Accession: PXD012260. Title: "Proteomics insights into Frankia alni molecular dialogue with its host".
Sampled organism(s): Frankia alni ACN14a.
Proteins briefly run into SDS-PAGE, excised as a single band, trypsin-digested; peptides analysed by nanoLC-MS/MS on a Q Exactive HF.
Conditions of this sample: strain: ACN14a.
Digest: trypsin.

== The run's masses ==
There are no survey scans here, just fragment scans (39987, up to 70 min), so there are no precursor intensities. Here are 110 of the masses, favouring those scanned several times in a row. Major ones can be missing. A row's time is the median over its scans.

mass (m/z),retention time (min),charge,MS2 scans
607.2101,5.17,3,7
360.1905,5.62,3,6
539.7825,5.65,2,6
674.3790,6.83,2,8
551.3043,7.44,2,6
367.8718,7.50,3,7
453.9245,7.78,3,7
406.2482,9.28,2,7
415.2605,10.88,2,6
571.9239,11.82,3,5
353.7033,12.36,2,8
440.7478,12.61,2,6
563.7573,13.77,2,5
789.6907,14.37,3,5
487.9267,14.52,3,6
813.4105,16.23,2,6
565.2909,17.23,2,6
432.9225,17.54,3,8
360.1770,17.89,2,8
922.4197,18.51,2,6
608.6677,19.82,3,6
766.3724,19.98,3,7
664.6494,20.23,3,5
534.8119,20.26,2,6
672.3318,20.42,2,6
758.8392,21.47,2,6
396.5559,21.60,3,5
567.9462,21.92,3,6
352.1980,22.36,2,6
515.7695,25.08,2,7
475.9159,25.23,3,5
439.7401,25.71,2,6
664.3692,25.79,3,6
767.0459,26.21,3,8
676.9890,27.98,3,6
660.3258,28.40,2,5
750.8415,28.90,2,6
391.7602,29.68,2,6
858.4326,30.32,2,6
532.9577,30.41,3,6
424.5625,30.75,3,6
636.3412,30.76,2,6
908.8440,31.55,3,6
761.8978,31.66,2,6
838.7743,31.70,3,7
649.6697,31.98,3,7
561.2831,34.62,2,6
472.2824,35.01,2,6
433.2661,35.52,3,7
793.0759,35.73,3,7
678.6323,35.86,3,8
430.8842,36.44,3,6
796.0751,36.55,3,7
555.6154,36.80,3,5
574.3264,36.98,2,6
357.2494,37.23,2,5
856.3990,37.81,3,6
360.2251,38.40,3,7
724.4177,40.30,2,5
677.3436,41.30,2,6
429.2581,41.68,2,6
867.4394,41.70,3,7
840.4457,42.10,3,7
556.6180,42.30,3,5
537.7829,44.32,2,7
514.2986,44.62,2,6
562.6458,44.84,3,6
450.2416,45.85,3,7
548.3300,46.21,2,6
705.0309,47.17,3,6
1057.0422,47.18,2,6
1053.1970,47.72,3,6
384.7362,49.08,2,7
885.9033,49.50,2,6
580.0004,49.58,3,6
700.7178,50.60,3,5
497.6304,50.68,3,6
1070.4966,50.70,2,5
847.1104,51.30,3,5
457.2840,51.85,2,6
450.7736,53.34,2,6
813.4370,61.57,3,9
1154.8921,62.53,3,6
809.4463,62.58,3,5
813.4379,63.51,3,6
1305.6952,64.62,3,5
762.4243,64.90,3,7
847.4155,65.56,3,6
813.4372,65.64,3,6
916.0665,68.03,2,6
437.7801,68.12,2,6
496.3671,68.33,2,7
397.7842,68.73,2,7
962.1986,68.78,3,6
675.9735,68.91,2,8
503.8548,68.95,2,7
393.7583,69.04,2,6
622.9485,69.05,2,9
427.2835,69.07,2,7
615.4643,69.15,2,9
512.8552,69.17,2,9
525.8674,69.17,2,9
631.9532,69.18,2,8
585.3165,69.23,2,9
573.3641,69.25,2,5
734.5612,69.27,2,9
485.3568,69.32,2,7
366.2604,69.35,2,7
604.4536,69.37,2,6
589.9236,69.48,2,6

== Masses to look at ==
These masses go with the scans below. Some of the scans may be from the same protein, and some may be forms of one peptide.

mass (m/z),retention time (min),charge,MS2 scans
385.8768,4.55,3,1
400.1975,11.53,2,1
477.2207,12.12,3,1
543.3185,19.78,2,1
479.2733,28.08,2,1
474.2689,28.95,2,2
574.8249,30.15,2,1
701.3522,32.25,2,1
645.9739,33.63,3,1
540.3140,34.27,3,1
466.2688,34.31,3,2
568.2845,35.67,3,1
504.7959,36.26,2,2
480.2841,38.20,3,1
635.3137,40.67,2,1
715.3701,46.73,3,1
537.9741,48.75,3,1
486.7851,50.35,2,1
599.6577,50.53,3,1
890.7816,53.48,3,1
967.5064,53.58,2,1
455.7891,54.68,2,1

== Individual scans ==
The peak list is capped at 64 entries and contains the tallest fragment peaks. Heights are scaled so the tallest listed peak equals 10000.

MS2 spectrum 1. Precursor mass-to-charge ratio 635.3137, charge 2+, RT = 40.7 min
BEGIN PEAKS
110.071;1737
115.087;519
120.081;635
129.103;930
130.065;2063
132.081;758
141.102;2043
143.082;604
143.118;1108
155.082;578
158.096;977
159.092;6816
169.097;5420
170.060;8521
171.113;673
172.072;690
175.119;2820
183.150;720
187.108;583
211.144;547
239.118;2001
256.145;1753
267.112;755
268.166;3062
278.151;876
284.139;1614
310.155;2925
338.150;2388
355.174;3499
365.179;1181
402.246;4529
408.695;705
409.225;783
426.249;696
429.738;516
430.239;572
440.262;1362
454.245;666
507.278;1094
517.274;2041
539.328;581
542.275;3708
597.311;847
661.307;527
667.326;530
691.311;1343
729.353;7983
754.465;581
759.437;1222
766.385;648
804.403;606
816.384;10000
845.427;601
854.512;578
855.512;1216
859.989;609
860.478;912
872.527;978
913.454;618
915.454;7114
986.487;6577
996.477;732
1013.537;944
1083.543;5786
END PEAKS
Fragment assignments:
175.119  y1+
402.246  y4+
517.274  y5+
729.353  y7+
365.179  y7++
816.384  y8+
408.695  y8++
915.454  y9+
986.487  y10+
1083.543  y11+
542.275  y11++
284.139  b2+
355.174  b3+
454.245  b4+
256.145  a2+
426.249  a4+
141.102  int PA-CO
143.118  int AV-CO
169.097  int PA
171.113  int AV
187.108  int VS
268.166  int PAV
159.092  W immonium
Match: WPAVSPDDAGVR
Conf.: 99%

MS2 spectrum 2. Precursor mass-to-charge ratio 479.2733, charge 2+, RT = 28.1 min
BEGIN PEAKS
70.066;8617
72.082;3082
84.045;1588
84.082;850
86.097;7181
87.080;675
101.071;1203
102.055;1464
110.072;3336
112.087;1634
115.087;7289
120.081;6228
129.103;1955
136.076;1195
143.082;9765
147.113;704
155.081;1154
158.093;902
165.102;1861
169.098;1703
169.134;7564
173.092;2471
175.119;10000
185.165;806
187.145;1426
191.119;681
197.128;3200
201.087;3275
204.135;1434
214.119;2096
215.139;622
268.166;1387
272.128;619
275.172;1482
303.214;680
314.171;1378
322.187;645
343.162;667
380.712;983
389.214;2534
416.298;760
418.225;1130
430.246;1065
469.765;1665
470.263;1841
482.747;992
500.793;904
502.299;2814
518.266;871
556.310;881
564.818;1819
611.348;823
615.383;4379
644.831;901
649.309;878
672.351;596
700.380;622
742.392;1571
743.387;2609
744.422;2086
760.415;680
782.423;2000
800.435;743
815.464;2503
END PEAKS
Fragment assignments:
147.113  y1+
204.135  y2+
275.172  y3+
389.214  y4+
502.299  y5+
615.383  y6+
744.422  y7+
815.464  y8+
143.082  b2+
214.119  b3+
343.162  b4+
129.103  y1-H2O+
115.087  a2+
470.263  parent-H2O++
314.171  int AEL
84.045  E-H2O immonium
84.082  K-NH3 immonium
86.097  L/I immonium
102.055  E immonium
Match: AAAELLNAGK
Conf.: 99%

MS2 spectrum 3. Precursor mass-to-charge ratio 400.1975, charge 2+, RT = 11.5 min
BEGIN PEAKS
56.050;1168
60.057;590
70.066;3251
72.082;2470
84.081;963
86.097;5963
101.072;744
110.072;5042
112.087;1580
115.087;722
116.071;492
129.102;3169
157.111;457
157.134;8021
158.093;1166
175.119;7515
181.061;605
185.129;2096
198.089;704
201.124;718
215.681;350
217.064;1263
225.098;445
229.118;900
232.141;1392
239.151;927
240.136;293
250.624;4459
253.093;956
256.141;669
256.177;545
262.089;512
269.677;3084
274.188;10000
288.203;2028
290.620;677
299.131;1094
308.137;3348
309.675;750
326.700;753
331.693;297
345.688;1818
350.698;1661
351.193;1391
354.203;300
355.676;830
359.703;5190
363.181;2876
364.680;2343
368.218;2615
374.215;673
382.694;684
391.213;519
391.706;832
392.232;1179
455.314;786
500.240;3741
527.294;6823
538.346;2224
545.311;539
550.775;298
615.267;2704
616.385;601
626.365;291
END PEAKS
Fragment assignments:
175.119  y1+
232.141  y2+
363.181  y3+
500.240  y4+
250.624  y4++
615.267  y5+
308.137  y5++
364.680  y6++
185.129  b2+
158.093  y1-NH3+
299.131  y5-H2O++
355.676  y6-H2O++
157.134  a2+
201.124  int LD-CO
225.098  int DH-CO
229.118  int LD
253.093  int DH
86.097  L/I immonium
110.072  H immonium
112.087  R-NH3 immonium
Match: ALDHMGR
Conf.: 99%

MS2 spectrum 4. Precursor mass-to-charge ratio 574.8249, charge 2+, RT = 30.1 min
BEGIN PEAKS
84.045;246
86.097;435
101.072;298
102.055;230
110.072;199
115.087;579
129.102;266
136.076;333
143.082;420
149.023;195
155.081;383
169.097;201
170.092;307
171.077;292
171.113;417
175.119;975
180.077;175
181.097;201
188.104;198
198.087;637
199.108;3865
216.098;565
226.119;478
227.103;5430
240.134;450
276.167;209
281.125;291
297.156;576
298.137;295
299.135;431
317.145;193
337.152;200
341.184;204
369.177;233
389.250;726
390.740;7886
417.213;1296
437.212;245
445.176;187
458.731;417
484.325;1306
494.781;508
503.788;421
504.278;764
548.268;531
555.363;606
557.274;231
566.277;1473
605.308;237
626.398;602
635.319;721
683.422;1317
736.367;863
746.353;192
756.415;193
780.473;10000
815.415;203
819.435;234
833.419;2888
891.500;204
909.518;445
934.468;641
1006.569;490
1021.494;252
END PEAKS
Fragment assignments:
175.119  y1+
484.325  y4+
555.363  y5+
626.398  y6+
683.422  y7+
780.473  y8+
390.740  y8++
909.518  y9+
1006.569  y10+
503.788  y10++
143.082  b2+
240.134  b3+
369.177  b4+
891.500  y9-H2O+
494.781  y10-H2O++
115.087  a2+
341.184  a4+
155.081  int PG
169.097  int AP
199.108  int PE-CO
226.119  int PGA
227.103  int PE
297.156  int PGAA
298.137  int APE
84.045  E-H2O immonium
86.097  L/I immonium
102.055  E immonium
Match: AAPEPGAAPLVR
Conf.: 99%
Likely interfering peptide: QSTPTMDLTR (2+), giving b2+ 216.098, y2+ 276.167, b3+ 317.145, y3+ 389.250, y4+ 504.278, y5+ 635.319, y6+ 736.367, y7+ 833.419, y8+ 934.468, y9+ 1021.494

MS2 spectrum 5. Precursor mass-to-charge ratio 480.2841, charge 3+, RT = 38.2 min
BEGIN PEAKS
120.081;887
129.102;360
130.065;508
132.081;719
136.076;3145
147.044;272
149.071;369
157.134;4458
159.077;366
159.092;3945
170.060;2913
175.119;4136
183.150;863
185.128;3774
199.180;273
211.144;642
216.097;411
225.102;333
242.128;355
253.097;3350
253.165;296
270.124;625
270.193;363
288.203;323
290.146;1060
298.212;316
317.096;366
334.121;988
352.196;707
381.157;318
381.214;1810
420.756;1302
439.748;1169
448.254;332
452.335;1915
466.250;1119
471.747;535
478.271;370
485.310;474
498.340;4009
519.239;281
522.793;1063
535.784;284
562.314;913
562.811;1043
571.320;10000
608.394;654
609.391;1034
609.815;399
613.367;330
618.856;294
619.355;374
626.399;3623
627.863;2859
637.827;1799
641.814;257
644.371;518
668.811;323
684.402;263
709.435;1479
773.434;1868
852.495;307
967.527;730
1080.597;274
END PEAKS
Fragment assignments:
175.119  y1+
290.146  y2+
352.196  y5++
466.250  y7++
522.793  y8++
571.320  y9++
381.214  y9+++
627.863  y10++
684.402  y11++
185.128  b2+
298.212  b3+
562.314  y9-H2O++
562.811  y9-NH3++
618.856  y10-H2O++
157.134  a2+
619.355  y10-H2O++ isotope
Match: ALLPLLDRKEDR
Conf.: 99%

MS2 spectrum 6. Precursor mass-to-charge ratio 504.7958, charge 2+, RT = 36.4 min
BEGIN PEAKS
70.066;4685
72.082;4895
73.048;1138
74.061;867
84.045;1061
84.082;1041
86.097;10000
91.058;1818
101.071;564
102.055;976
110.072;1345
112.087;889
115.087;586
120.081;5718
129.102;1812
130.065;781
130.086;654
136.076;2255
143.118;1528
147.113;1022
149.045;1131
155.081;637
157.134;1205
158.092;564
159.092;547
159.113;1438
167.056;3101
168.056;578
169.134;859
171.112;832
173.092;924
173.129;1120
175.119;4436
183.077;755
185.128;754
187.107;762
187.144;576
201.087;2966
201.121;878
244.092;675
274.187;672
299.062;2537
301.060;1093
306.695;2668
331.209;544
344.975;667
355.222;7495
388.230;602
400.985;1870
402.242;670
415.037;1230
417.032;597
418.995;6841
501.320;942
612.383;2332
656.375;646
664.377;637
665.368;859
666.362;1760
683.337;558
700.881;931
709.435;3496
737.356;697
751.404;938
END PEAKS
Fragment assignments:
175.119  y1+
402.242  y4+
612.383  y6+
306.695  y6++
709.435  y7+
355.222  y7++
201.087  b2+
158.092  y1-NH3+
183.077  b2-H2O+
102.055  a1+
173.092  a2+
143.118  int AV-CO
171.112  int AV
70.066  P immonium
72.082  V immonium
84.045  E-H2O immonium
86.097  L/I immonium
112.087  R-NH3 immonium
Match: EAVPPLVAGR
Conf.: 99%

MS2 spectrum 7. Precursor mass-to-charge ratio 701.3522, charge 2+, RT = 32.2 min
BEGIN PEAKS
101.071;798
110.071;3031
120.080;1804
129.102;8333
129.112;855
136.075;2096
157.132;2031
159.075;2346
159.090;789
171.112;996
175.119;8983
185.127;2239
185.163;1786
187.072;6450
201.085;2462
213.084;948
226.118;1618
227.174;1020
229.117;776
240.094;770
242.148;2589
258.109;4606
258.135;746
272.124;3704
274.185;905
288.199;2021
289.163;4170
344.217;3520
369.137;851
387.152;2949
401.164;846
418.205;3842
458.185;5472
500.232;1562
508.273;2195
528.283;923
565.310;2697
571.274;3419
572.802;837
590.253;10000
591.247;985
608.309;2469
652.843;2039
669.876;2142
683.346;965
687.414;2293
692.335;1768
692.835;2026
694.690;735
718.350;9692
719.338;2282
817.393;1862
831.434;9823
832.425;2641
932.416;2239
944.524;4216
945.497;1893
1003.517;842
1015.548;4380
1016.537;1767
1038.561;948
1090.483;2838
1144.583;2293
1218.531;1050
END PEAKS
Fragment assignments:
175.119  y1+
289.163  y2+
418.205  y3+
590.253  y5+
718.350  y6+
831.434  y7+
944.524  y8+
1015.548  y9+
572.802  y10++
187.072  b2+
258.109  b3+
387.152  b4+
458.185  b5+
571.274  b6+
369.137  b4-H2O+
159.075  a2+
692.835  parent-NH3++
157.132  int AL-CO
185.127  int AL
201.085  int AE
227.174  int LL
272.124  int AAE
129.112  R immonium
Match: DAAEALLKGDENR
Conf.: 99%

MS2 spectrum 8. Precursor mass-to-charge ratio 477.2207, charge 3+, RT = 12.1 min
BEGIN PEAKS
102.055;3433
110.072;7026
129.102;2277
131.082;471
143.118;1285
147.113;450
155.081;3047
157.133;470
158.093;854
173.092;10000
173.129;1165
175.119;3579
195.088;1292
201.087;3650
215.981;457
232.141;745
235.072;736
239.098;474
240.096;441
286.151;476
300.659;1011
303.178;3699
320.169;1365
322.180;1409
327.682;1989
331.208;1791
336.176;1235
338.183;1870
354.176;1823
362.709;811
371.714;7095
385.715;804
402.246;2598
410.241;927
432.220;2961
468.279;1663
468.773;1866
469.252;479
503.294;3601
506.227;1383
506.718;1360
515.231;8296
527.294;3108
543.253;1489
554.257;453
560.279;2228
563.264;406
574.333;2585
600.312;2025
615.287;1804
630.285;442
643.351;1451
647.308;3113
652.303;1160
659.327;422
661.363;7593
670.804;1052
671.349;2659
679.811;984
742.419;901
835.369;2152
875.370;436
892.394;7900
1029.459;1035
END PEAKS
Fragment assignments:
175.119  y1+
303.178  y2+
432.220  y3+
560.279  y4+
647.308  y5+
835.369  y7+
892.394  y8+
1029.459  y9+
515.231  y9++
615.287  y11++
679.811  y12++
201.087  b2+
652.303  b7+
158.093  y1-NH3+
286.151  y2-NH3+
543.253  y4-NH3+
630.285  y5-NH3+
875.370  y8-NH3+
506.227  y9-H2O++
506.718  y9-NH3++
563.264  y10-NH3++
670.804  y12-H2O++
173.092  a2+
195.088  int HG
320.169  int SLH-H2O
338.183  int SLH
102.055  E immonium
110.072  H immonium
Match: AESLHGGMSQEQR
Conf.: 99%

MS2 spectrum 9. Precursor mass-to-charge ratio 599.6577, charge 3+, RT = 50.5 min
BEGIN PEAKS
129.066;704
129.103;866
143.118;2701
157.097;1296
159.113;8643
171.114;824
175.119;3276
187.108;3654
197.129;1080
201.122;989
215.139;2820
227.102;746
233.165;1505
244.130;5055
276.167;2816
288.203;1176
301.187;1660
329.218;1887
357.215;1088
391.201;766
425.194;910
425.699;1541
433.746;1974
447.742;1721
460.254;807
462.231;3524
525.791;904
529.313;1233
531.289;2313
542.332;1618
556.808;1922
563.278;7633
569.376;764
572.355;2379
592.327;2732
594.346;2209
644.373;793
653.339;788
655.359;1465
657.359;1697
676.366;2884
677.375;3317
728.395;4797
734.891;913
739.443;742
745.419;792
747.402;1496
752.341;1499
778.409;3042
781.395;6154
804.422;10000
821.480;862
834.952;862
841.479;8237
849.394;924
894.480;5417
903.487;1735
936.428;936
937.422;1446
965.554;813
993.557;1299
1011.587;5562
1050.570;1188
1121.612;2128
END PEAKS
Fragment assignments:
175.119  y1+
276.167  y2+
462.231  y4+
563.278  y5+
676.366  y6+
747.402  y7+
804.422  y8+
903.487  y9+
834.952  y16++
129.066  b2+
781.395  b8+
391.201  b8++
894.480  b9+
447.742  b9++
993.557  b10+
1050.570  b11+
525.791  b11++
1121.612  b12+
965.554  a10+
Match: GAGVRPQDLVGAITGETR
Conf.: 99%
Likely interfering peptide: SVGILADLQGPK (2+), giving b2+ 187.108, b3+ 244.130, y3+ 301.187, b4+ 357.215, y5+ 542.332, y6+ 657.359, y7+ 728.395, y8+ 841.479, y10+ 1011.587

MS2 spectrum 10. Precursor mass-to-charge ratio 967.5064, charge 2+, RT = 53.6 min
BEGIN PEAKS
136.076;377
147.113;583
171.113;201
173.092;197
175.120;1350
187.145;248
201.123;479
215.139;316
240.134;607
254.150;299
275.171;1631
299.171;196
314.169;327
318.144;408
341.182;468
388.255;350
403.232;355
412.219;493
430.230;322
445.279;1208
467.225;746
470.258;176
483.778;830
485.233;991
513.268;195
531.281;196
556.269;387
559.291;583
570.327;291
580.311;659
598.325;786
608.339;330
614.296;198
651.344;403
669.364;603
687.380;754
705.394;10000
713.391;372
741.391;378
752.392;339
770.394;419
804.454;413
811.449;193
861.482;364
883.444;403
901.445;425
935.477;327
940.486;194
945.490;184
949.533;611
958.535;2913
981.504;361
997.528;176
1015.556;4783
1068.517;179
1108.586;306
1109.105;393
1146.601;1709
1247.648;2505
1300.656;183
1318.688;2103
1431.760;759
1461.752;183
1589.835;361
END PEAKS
Fragment assignments:
147.113  y1+
275.171  y3+
388.255  y4+
445.279  y5+
608.339  y6+
705.394  y7+
804.454  y8+
861.482  y9+
958.535  y10+
1015.556  y11+
1146.601  y12+
1247.648  y13+
1318.688  y14+
1431.760  y15+
1589.835  y17+
201.123  y2-NH3+
1300.656  y14-H2O+
240.134  b3-H2O+
485.233  b6-H2O+
598.325  b7-H2O+
669.364  b8-H2O+
770.394  b9-H2O+
901.445  b10-H2O+
171.113  int GI
173.092  int AT
187.145  int TL-CO
215.139  int TL
254.150  int PGV
299.171  int GIGA
318.144  int PYG
559.291  int PYGIGA
136.076  Y immonium
Match: GSLSGTLATMGPGVPYGIGAK
Conf.: 99%

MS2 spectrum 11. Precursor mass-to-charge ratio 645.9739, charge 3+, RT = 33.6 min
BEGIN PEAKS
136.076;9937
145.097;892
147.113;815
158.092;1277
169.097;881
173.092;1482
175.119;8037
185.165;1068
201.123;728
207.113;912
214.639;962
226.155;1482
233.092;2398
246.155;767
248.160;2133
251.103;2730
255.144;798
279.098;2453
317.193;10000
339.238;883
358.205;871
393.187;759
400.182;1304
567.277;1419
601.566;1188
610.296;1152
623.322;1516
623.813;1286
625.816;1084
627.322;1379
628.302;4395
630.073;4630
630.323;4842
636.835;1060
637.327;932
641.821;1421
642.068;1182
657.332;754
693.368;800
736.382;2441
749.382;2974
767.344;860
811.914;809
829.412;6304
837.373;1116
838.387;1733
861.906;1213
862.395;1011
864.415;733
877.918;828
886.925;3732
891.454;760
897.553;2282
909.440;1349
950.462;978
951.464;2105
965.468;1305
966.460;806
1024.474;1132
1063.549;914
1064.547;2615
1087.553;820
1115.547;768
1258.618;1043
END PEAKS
Fragment assignments:
147.113  y1+
248.160  y2+
749.382  y7+
864.415  y8+
965.468  y9+
1258.618  y12+
736.382  y14++
829.412  y16++
886.925  y17++
279.098  b2+
877.918  y17-H2O++
251.103  a2+
567.277  int PPVTDG
136.076  Y immonium
Match: YDGEGRPPVTDGPFAETK
Conf.: 99%

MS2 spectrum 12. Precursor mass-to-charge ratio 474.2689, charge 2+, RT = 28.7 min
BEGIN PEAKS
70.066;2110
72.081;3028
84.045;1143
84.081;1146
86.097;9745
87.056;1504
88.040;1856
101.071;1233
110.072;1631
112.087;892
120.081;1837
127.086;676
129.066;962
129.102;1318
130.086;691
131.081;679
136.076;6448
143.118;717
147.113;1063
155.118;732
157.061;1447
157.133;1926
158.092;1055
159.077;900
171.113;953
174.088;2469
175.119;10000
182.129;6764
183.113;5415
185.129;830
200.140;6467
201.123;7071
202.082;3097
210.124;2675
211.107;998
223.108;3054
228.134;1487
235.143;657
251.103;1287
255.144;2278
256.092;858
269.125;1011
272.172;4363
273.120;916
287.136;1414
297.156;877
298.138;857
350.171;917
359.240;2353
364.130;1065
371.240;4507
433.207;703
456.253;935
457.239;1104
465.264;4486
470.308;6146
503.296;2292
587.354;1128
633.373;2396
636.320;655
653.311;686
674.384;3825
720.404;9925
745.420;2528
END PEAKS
Fragment assignments:
175.119  y1+
272.172  y2+
371.240  y3+
470.308  y4+
633.373  y5+
720.404  y6+
228.134  b2+
158.092  y1-NH3+
255.144  y2-NH3+
210.124  b2-H2O+
211.107  b2-NH3+
297.156  b3-H2O+
298.138  b3-NH3+
101.071  a1+
200.140  a2+
465.264  parent-H2O++
223.108  int SY-CO
251.103  int SY
350.171  int VSY
70.066  P immonium
72.081  V immonium
84.045  Q-NH3 immonium
112.087  R-NH3 immonium
136.076  Y immonium
Match: QVSYVVPR
Conf.: 99%

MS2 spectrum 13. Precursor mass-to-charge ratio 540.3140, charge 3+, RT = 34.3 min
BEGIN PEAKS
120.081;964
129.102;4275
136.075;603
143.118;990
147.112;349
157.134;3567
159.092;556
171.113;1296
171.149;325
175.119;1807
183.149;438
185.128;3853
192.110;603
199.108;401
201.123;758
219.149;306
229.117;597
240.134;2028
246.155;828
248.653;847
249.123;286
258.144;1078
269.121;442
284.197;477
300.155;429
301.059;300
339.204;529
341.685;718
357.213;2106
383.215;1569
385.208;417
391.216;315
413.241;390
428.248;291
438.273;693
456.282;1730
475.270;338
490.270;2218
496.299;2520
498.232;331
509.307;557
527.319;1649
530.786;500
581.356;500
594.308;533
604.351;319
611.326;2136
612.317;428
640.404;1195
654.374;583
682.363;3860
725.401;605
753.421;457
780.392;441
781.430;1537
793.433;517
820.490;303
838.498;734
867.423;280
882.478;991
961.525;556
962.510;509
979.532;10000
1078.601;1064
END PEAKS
Fragment assignments:
175.119  y1+
246.155  y2+
383.215  y3+
192.110  y3++
496.299  y4+
248.653  y4++
611.326  y5+
682.363  y6+
341.685  y6++
781.430  y7+
391.216  y7++
882.478  y8+
979.532  y9+
490.270  y9++
1078.601  y10+
753.421  y14++
185.128  b2+
284.197  b3+
413.241  b4+
640.404  b6+
838.498  b8+
961.525  y9-H2O+
962.510  y9-NH3+
820.490  b8-H2O+
157.134  a2+
143.118  int AV-CO
171.113  int AV
199.108  int PT
201.123  int TV
229.117  int VE
240.134  int EK-H2O
258.144  int EK
300.155  int AVE
339.204  int VEK-H2O
357.213  int VEK
428.248  int AVEK
456.282  int VEKV
Match: IAVEKVPTVADLHAR
Conf.: 99%

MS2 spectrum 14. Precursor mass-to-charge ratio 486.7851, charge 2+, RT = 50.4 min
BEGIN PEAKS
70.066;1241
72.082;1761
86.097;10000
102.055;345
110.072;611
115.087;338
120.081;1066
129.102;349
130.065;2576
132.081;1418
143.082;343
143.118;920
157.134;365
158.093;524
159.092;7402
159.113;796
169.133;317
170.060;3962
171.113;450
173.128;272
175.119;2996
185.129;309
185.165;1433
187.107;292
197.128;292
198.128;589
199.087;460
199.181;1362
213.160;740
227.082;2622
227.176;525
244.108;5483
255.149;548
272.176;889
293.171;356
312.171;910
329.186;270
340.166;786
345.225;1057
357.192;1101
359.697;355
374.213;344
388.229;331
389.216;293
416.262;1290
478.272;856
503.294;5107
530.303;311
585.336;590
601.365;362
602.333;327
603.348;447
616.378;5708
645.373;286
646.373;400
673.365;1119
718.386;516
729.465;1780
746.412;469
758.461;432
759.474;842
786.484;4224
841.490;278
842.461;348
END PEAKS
Fragment assignments:
175.119  y1+
345.225  y3+
416.262  y4+
503.294  y5+
616.378  y6+
729.465  y7+
786.484  y8+
244.108  b2+
357.192  b3+
158.093  y1-NH3+
478.272  parent-NH3++
143.118  int GI-CO
171.113  int GI
199.181  int II-CO
227.176  int II
86.097  L/I immonium
159.092  W immonium
Match: WGIISAGLR
Conf.: 99%

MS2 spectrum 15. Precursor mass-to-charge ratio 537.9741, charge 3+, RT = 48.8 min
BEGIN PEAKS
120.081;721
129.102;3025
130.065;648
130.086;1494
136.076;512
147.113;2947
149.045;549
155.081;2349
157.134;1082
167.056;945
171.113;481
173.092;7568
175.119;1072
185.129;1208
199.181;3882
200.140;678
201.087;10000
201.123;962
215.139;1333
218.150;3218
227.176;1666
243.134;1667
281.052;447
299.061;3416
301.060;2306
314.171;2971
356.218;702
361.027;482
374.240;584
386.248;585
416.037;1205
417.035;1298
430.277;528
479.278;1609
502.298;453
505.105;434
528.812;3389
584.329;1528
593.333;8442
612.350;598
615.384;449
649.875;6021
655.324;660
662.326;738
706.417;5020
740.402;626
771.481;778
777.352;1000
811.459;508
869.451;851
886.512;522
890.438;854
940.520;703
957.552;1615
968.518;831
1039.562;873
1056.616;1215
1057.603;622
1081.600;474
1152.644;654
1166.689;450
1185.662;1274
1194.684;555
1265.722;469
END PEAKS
Fragment assignments:
147.113  y1+
218.150  y2+
374.240  y4+
502.298  y6+
615.384  y7+
771.481  y8+
386.248  y8++
886.512  y9+
957.552  y10+
479.278  y10++
1056.616  y11+
528.812  y11++
1185.662  y12+
593.333  y12++
649.875  y13++
706.417  y14++
201.087  b2+
314.171  b3+
129.102  y1-H2O+
130.086  y1-NH3+
200.140  y2-H2O+
201.123  y2-NH3+
940.520  y10-NH3+
173.092  a2+
171.113  int VA
199.181  int LI-CO
215.139  int EL-CO
227.176  int LI
243.134  int EL
356.218  int ELI
Match: AELIEVADRLGAGVAK
Conf.: 99%

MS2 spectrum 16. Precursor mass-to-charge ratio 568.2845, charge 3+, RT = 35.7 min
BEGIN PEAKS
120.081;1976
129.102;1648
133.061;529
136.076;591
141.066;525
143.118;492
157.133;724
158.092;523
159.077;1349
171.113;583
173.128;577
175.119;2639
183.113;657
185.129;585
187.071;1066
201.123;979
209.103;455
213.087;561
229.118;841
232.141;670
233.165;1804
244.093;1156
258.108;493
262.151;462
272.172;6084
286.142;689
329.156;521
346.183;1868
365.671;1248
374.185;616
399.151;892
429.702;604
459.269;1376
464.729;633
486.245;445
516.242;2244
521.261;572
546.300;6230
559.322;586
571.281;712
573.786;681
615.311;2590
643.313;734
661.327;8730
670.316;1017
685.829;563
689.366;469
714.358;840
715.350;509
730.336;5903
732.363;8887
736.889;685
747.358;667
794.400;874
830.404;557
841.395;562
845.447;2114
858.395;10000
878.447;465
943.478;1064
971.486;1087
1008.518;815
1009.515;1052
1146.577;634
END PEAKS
Fragment assignments:
175.119  y1+
232.141  y2+
346.183  y3+
459.269  y4+
546.300  y5+
661.327  y6+
732.363  y7+
845.447  y8+
516.242  b4+
615.311  b5+
730.336  b6+
365.671  b6++
858.395  b7+
429.702  b7++
971.486  b8+
486.245  b8++
158.092  y1-NH3+
329.156  y3-NH3+
643.313  y6-H2O+
714.358  y7-H2O+
830.404  a7+
157.133  int LA-CO
159.077  int AD-CO
173.128  int SL-CO
183.113  int SL-H2O
185.129  int LA
187.071  int AD
201.123  int SL
229.118  int EV
244.093  int DQ
Match: TREEVDQLADSLNGR
Conf.: 99%

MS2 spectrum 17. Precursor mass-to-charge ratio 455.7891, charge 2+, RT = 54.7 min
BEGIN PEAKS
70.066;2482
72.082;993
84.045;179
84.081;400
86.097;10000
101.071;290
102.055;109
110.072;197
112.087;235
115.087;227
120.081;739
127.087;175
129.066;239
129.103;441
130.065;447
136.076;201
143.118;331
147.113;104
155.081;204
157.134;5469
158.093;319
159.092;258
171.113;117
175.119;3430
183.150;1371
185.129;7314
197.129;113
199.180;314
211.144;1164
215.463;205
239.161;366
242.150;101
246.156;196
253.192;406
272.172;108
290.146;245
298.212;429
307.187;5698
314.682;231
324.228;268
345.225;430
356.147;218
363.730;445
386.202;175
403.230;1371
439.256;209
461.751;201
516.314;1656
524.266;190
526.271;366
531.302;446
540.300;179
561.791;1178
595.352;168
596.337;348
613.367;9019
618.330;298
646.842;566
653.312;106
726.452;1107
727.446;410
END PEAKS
Against scan 5, the neutral mass is about 528.27 Da lighter. The peaks in common include scan 5's b2+, b3+, y1+ and y2+. Moved by the same mass, divided by the ion's charge: that scan's y9++ to 307.187 (y5++ here), y10++ to 363.730 (y6++ here).
Fragment assignments:
175.119  y1+
290.146  y2+
403.230  y3+
516.314  y4+
613.367  y5+
307.187  y5++
726.452  y6+
363.730  y6++
185.129  b2+
298.212  b3+
158.093  y1-NH3+
386.202  y3-NH3+
595.352  y5-H2O+
596.337  y5-NH3+
157.134  a2+
183.150  int LP-CO
211.144  int LP
324.228  int LLP
439.256  int PLLD
70.066  P immonium
86.097  L/I immonium
112.087  R-NH3 immonium
Match: ALLPLLDR
Conf.: 99%

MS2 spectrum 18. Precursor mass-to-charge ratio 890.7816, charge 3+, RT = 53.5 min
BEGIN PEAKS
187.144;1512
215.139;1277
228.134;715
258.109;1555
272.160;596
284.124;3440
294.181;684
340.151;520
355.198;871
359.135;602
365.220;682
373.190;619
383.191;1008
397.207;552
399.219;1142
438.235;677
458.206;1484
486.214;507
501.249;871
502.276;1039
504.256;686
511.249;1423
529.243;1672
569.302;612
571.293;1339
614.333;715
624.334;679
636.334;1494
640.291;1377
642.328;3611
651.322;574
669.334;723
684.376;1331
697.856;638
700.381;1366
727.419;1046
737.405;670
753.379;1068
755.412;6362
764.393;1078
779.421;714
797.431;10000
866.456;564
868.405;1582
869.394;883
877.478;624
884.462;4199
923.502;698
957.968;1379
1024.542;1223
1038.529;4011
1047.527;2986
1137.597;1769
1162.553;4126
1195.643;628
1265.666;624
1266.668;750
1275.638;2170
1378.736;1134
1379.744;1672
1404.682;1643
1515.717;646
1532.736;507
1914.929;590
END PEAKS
Fragment assignments:
294.181  y2+
365.220  y3+
502.276  y4+
700.381  y6+
797.431  y7+
399.219  y7++
884.462  y8+
1047.527  y9+
1162.553  y10+
1275.638  y11+
1404.682  y12+
1532.736  y13+
1914.929  y17+
957.968  y17++
529.243  b5+
642.328  b6+
755.412  b7+
923.502  b9+
1038.529  b10+
1137.597  b11+
1265.666  b12+
779.421  y7-H2O+
866.456  y8-H2O+
1515.717  y13-NH3+
737.405  b7-H2O+
501.249  a5+
614.333  a6+
727.419  a7+
228.134  int VQ
258.109  int QE
284.124  int PAD
373.190  int C[+57.0215]VI
383.191  int PADV
397.207  int LPAD
458.206  int PTC[+57.0215]V
504.256  int PPTHA
511.249  int PADVQ
571.293  int PTC[+57.0215]VI
640.291  int PADVQE
651.322  int PPTHAF
684.376  int PTC[+57.0215]VIL
1266.668  b12+ isotope
Match: APTC[+57.0215]VILPADVQELDYSPPTHAFK at M+1
Conf.: 95%

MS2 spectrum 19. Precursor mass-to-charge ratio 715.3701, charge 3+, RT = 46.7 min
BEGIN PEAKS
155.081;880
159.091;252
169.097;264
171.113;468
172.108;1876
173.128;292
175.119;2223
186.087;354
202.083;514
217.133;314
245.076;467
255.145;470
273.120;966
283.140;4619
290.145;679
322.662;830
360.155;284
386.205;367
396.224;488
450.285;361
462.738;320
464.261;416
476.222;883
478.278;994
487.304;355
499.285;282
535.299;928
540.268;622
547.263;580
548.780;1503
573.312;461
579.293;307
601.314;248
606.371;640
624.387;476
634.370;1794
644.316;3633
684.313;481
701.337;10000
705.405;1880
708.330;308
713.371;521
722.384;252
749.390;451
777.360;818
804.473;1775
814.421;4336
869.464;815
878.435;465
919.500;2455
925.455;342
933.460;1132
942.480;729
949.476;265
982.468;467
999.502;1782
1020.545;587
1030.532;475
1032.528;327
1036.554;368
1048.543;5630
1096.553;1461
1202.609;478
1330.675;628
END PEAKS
Fragment assignments:
175.119  y1+
290.145  y2+
476.222  y3+
547.263  y4+
644.316  y5+
322.662  y5++
701.337  y6+
814.421  y7+
942.480  y8+
999.502  y9+
1096.553  y10+
548.780  y10++
171.113  b2+
478.278  b5+
535.299  b6+
634.370  b7+
705.405  b8+
804.473  b9+
919.500  b10+
1048.543  b11+
1202.609  b13+
1330.675  b14+
722.384  b15++
273.120  y2-NH3+
684.313  y6-NH3+
925.455  y8-NH3+
462.738  y8-H2O++
982.468  y9-NH3+
540.268  y10-NH3++
1030.532  b11-H2O+
450.285  a5+
606.371  a7+
1020.545  a11+
155.081  int PG
169.097  int PA
186.087  int GQ
245.076  int DE
283.140  int PGQ
396.224  int PGQL
159.091  W immonium
Match: AVGLHGVAVDEPGQLGPAWDR
Conf.: 99%

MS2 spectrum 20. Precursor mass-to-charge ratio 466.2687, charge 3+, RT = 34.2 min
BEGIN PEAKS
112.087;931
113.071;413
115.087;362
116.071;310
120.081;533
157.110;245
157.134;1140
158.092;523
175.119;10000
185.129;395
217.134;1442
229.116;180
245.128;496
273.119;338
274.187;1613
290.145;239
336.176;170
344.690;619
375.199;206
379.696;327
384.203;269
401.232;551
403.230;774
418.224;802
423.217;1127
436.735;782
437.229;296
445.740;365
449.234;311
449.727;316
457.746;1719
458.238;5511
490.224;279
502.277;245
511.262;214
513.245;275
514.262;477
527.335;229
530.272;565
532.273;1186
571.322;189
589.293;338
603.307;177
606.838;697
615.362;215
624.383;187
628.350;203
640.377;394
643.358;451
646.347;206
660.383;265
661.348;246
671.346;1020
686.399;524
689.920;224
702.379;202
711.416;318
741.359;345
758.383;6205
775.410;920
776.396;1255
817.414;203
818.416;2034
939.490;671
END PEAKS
Fragment assignments:
175.119  y1+
274.187  y2+
571.322  y10++
606.838  y11++
185.129  b2+
157.110  y1-H2O+
158.092  y1-NH3+
157.134  a2+
112.087  R-NH3 immonium
Match: ALAADRPTVLDVR
Conf.: 90%

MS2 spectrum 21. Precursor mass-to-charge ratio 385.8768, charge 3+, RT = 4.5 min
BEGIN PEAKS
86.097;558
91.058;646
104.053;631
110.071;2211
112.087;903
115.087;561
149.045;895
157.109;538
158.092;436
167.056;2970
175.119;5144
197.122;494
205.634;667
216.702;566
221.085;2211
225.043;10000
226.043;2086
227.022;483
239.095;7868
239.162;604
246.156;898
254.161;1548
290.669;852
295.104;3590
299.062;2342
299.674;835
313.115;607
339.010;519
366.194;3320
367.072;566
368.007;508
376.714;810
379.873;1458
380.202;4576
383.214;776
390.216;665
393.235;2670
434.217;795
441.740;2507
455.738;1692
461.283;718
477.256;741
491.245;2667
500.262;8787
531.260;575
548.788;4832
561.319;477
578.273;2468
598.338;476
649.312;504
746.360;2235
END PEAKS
Fragment assignments:
175.119  y1+
246.156  y2+
434.217  y4+
491.245  y5+
578.273  y6+
649.312  y7+
746.360  y8+
500.262  y10++
254.161  b2+
205.634  b3++
390.216  b8++
455.738  b9++
157.109  y1-H2O+
158.092  y1-NH3+
393.235  b3-NH3+
197.122  b3-NH3++
561.319  b5-NH3+
379.873  parent-H2O+++
380.202  parent-NH3+++
104.053  M immonium
112.087  R-NH3 immonium
Match: RPRPASGGMAR
Conf.: 99%

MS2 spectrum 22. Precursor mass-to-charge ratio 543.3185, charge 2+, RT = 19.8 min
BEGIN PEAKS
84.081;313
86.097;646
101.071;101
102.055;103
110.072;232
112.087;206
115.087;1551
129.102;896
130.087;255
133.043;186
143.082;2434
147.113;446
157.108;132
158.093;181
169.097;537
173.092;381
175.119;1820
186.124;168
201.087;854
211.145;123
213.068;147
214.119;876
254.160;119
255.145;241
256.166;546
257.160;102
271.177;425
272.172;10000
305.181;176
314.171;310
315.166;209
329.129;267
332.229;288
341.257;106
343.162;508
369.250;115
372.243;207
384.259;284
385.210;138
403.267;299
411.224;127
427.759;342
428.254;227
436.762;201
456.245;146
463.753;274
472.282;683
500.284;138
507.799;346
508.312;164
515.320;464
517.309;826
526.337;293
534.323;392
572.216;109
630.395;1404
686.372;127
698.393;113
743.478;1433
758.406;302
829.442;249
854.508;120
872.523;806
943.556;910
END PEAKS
Relative to scan 2, the neutral mass is about 128.09 Da heavier. The peaks in common include scan 2's b2+, b3+, b4+ and y1+. Moved by the same mass: scan 2's y2+ to 332.229 (y3+ here), y3+ to 403.267 (y4+ here), y4+ to 517.309 (y5+ here), y5+ to 630.395 (y6+ here), y6+ to 743.478 (y7+ here).
Fragment assignments:
147.113  y1+
332.229  y3+
403.267  y4+
517.309  y5+
630.395  y6+
743.478  y7+
372.243  y7++
872.523  y8+
436.762  y8++
943.556  y9+
472.282  y9++
507.799  y10++
143.082  b2+
214.119  b3+
343.162  b4+
456.245  b5+
129.102  y1-H2O+
130.087  y1-NH3+
500.284  y5-NH3+
854.508  y8-H2O+
427.759  y8-H2O++
428.254  y8-NH3++
115.087  a2+
186.124  a3+
315.166  a4+
173.092  int AE-CO
201.087  int AE
257.160  int AGK
314.171  int AEL
385.210  int AAEL
84.081  K-NH3 immonium
86.097  L/I immonium
102.055  E immonium
Match: AAAELLNAGKK
Conf.: 99%

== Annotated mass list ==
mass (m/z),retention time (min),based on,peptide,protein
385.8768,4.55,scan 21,RPRPASGGMAR,deaD
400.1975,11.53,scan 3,ALDHMGR,deaD
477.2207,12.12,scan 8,AESLHGGMSQEQR,deaD
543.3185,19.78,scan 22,AAAELLNAGKK,Pyruvate dehydrogenase (Q0RPS6)
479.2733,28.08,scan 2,AAAELLNAGK,Pyruvate dehydrogenase (Q0RPS6)
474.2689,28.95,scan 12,QVSYVVPR,deaD
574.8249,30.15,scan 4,AAPEPGAAPLVR,deaD
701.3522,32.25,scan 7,DAAEALLKGDENR,Pyruvate dehydrogenase (Q0RPS6)
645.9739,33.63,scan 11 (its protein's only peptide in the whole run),YDGEGRPPVTDGPFAETK,YCII-related domain-containing protein (Q0RI20) (rests on one peptide)
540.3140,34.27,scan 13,IAVEKVPTVADLHAR,deaD
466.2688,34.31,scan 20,ALAADRPTVLDVR,Pyruvate dehydrogenase (Q0RPS6)
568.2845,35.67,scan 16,TREEVDQLADSLNGR,deaD
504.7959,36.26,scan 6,EAVPPLVAGR,deaD
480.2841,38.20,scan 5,ALLPLLDRKEDR,Pyruvate dehydrogenase (Q0RPS6)
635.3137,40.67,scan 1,WPAVSPDDAGVR,Pyruvate dehydrogenase (Q0RPS6)
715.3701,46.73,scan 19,AVGLHGVAVDEPGQLGPAWDR,Pyruvate dehydrogenase (Q0RPS6)
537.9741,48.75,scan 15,AELIEVADRLGAGVAK,Pyruvate dehydrogenase (Q0RPS6)
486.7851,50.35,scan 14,WGIISAGLR,Pyruvate dehydrogenase (Q0RPS6)
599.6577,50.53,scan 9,GAGVRPQDLVGAITGETR,deaD
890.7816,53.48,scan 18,APTC[+57.0215]VILPADVQELDYSPPTHAFK at M+1,Pyruvate dehydrogenase (Q0RPS6)
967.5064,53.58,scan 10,GSLSGTLATMGPGVPYGIGAK,Pyruvate dehydrogenase (Q0RPS6)
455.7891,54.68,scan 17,ALLPLLDR,Pyruvate dehydrogenase (Q0RPS6)

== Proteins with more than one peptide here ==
- Scans 1, 2, 5, 7, 10, 14, 15, 17, 18, 19, 20 and 22: 12 peptides of Pyruvate dehydrogenase (FRAAL1802, Q0RPS6). These scans cover residues 155-178, 188-210, 224-239, 327-338, 408-428, 511-544 and 563-584 of its 595 residues.
- Scans 3, 4, 6, 8, 9, 12, 13, 16 and 21: 9 peptides of RNA helicase (deaD, Q0RTL3). These scans cover residues 86-95, 189-195, 266-285, 310-324, 328-340, 424-438, 521-531 and 539-556 of its 608 residues.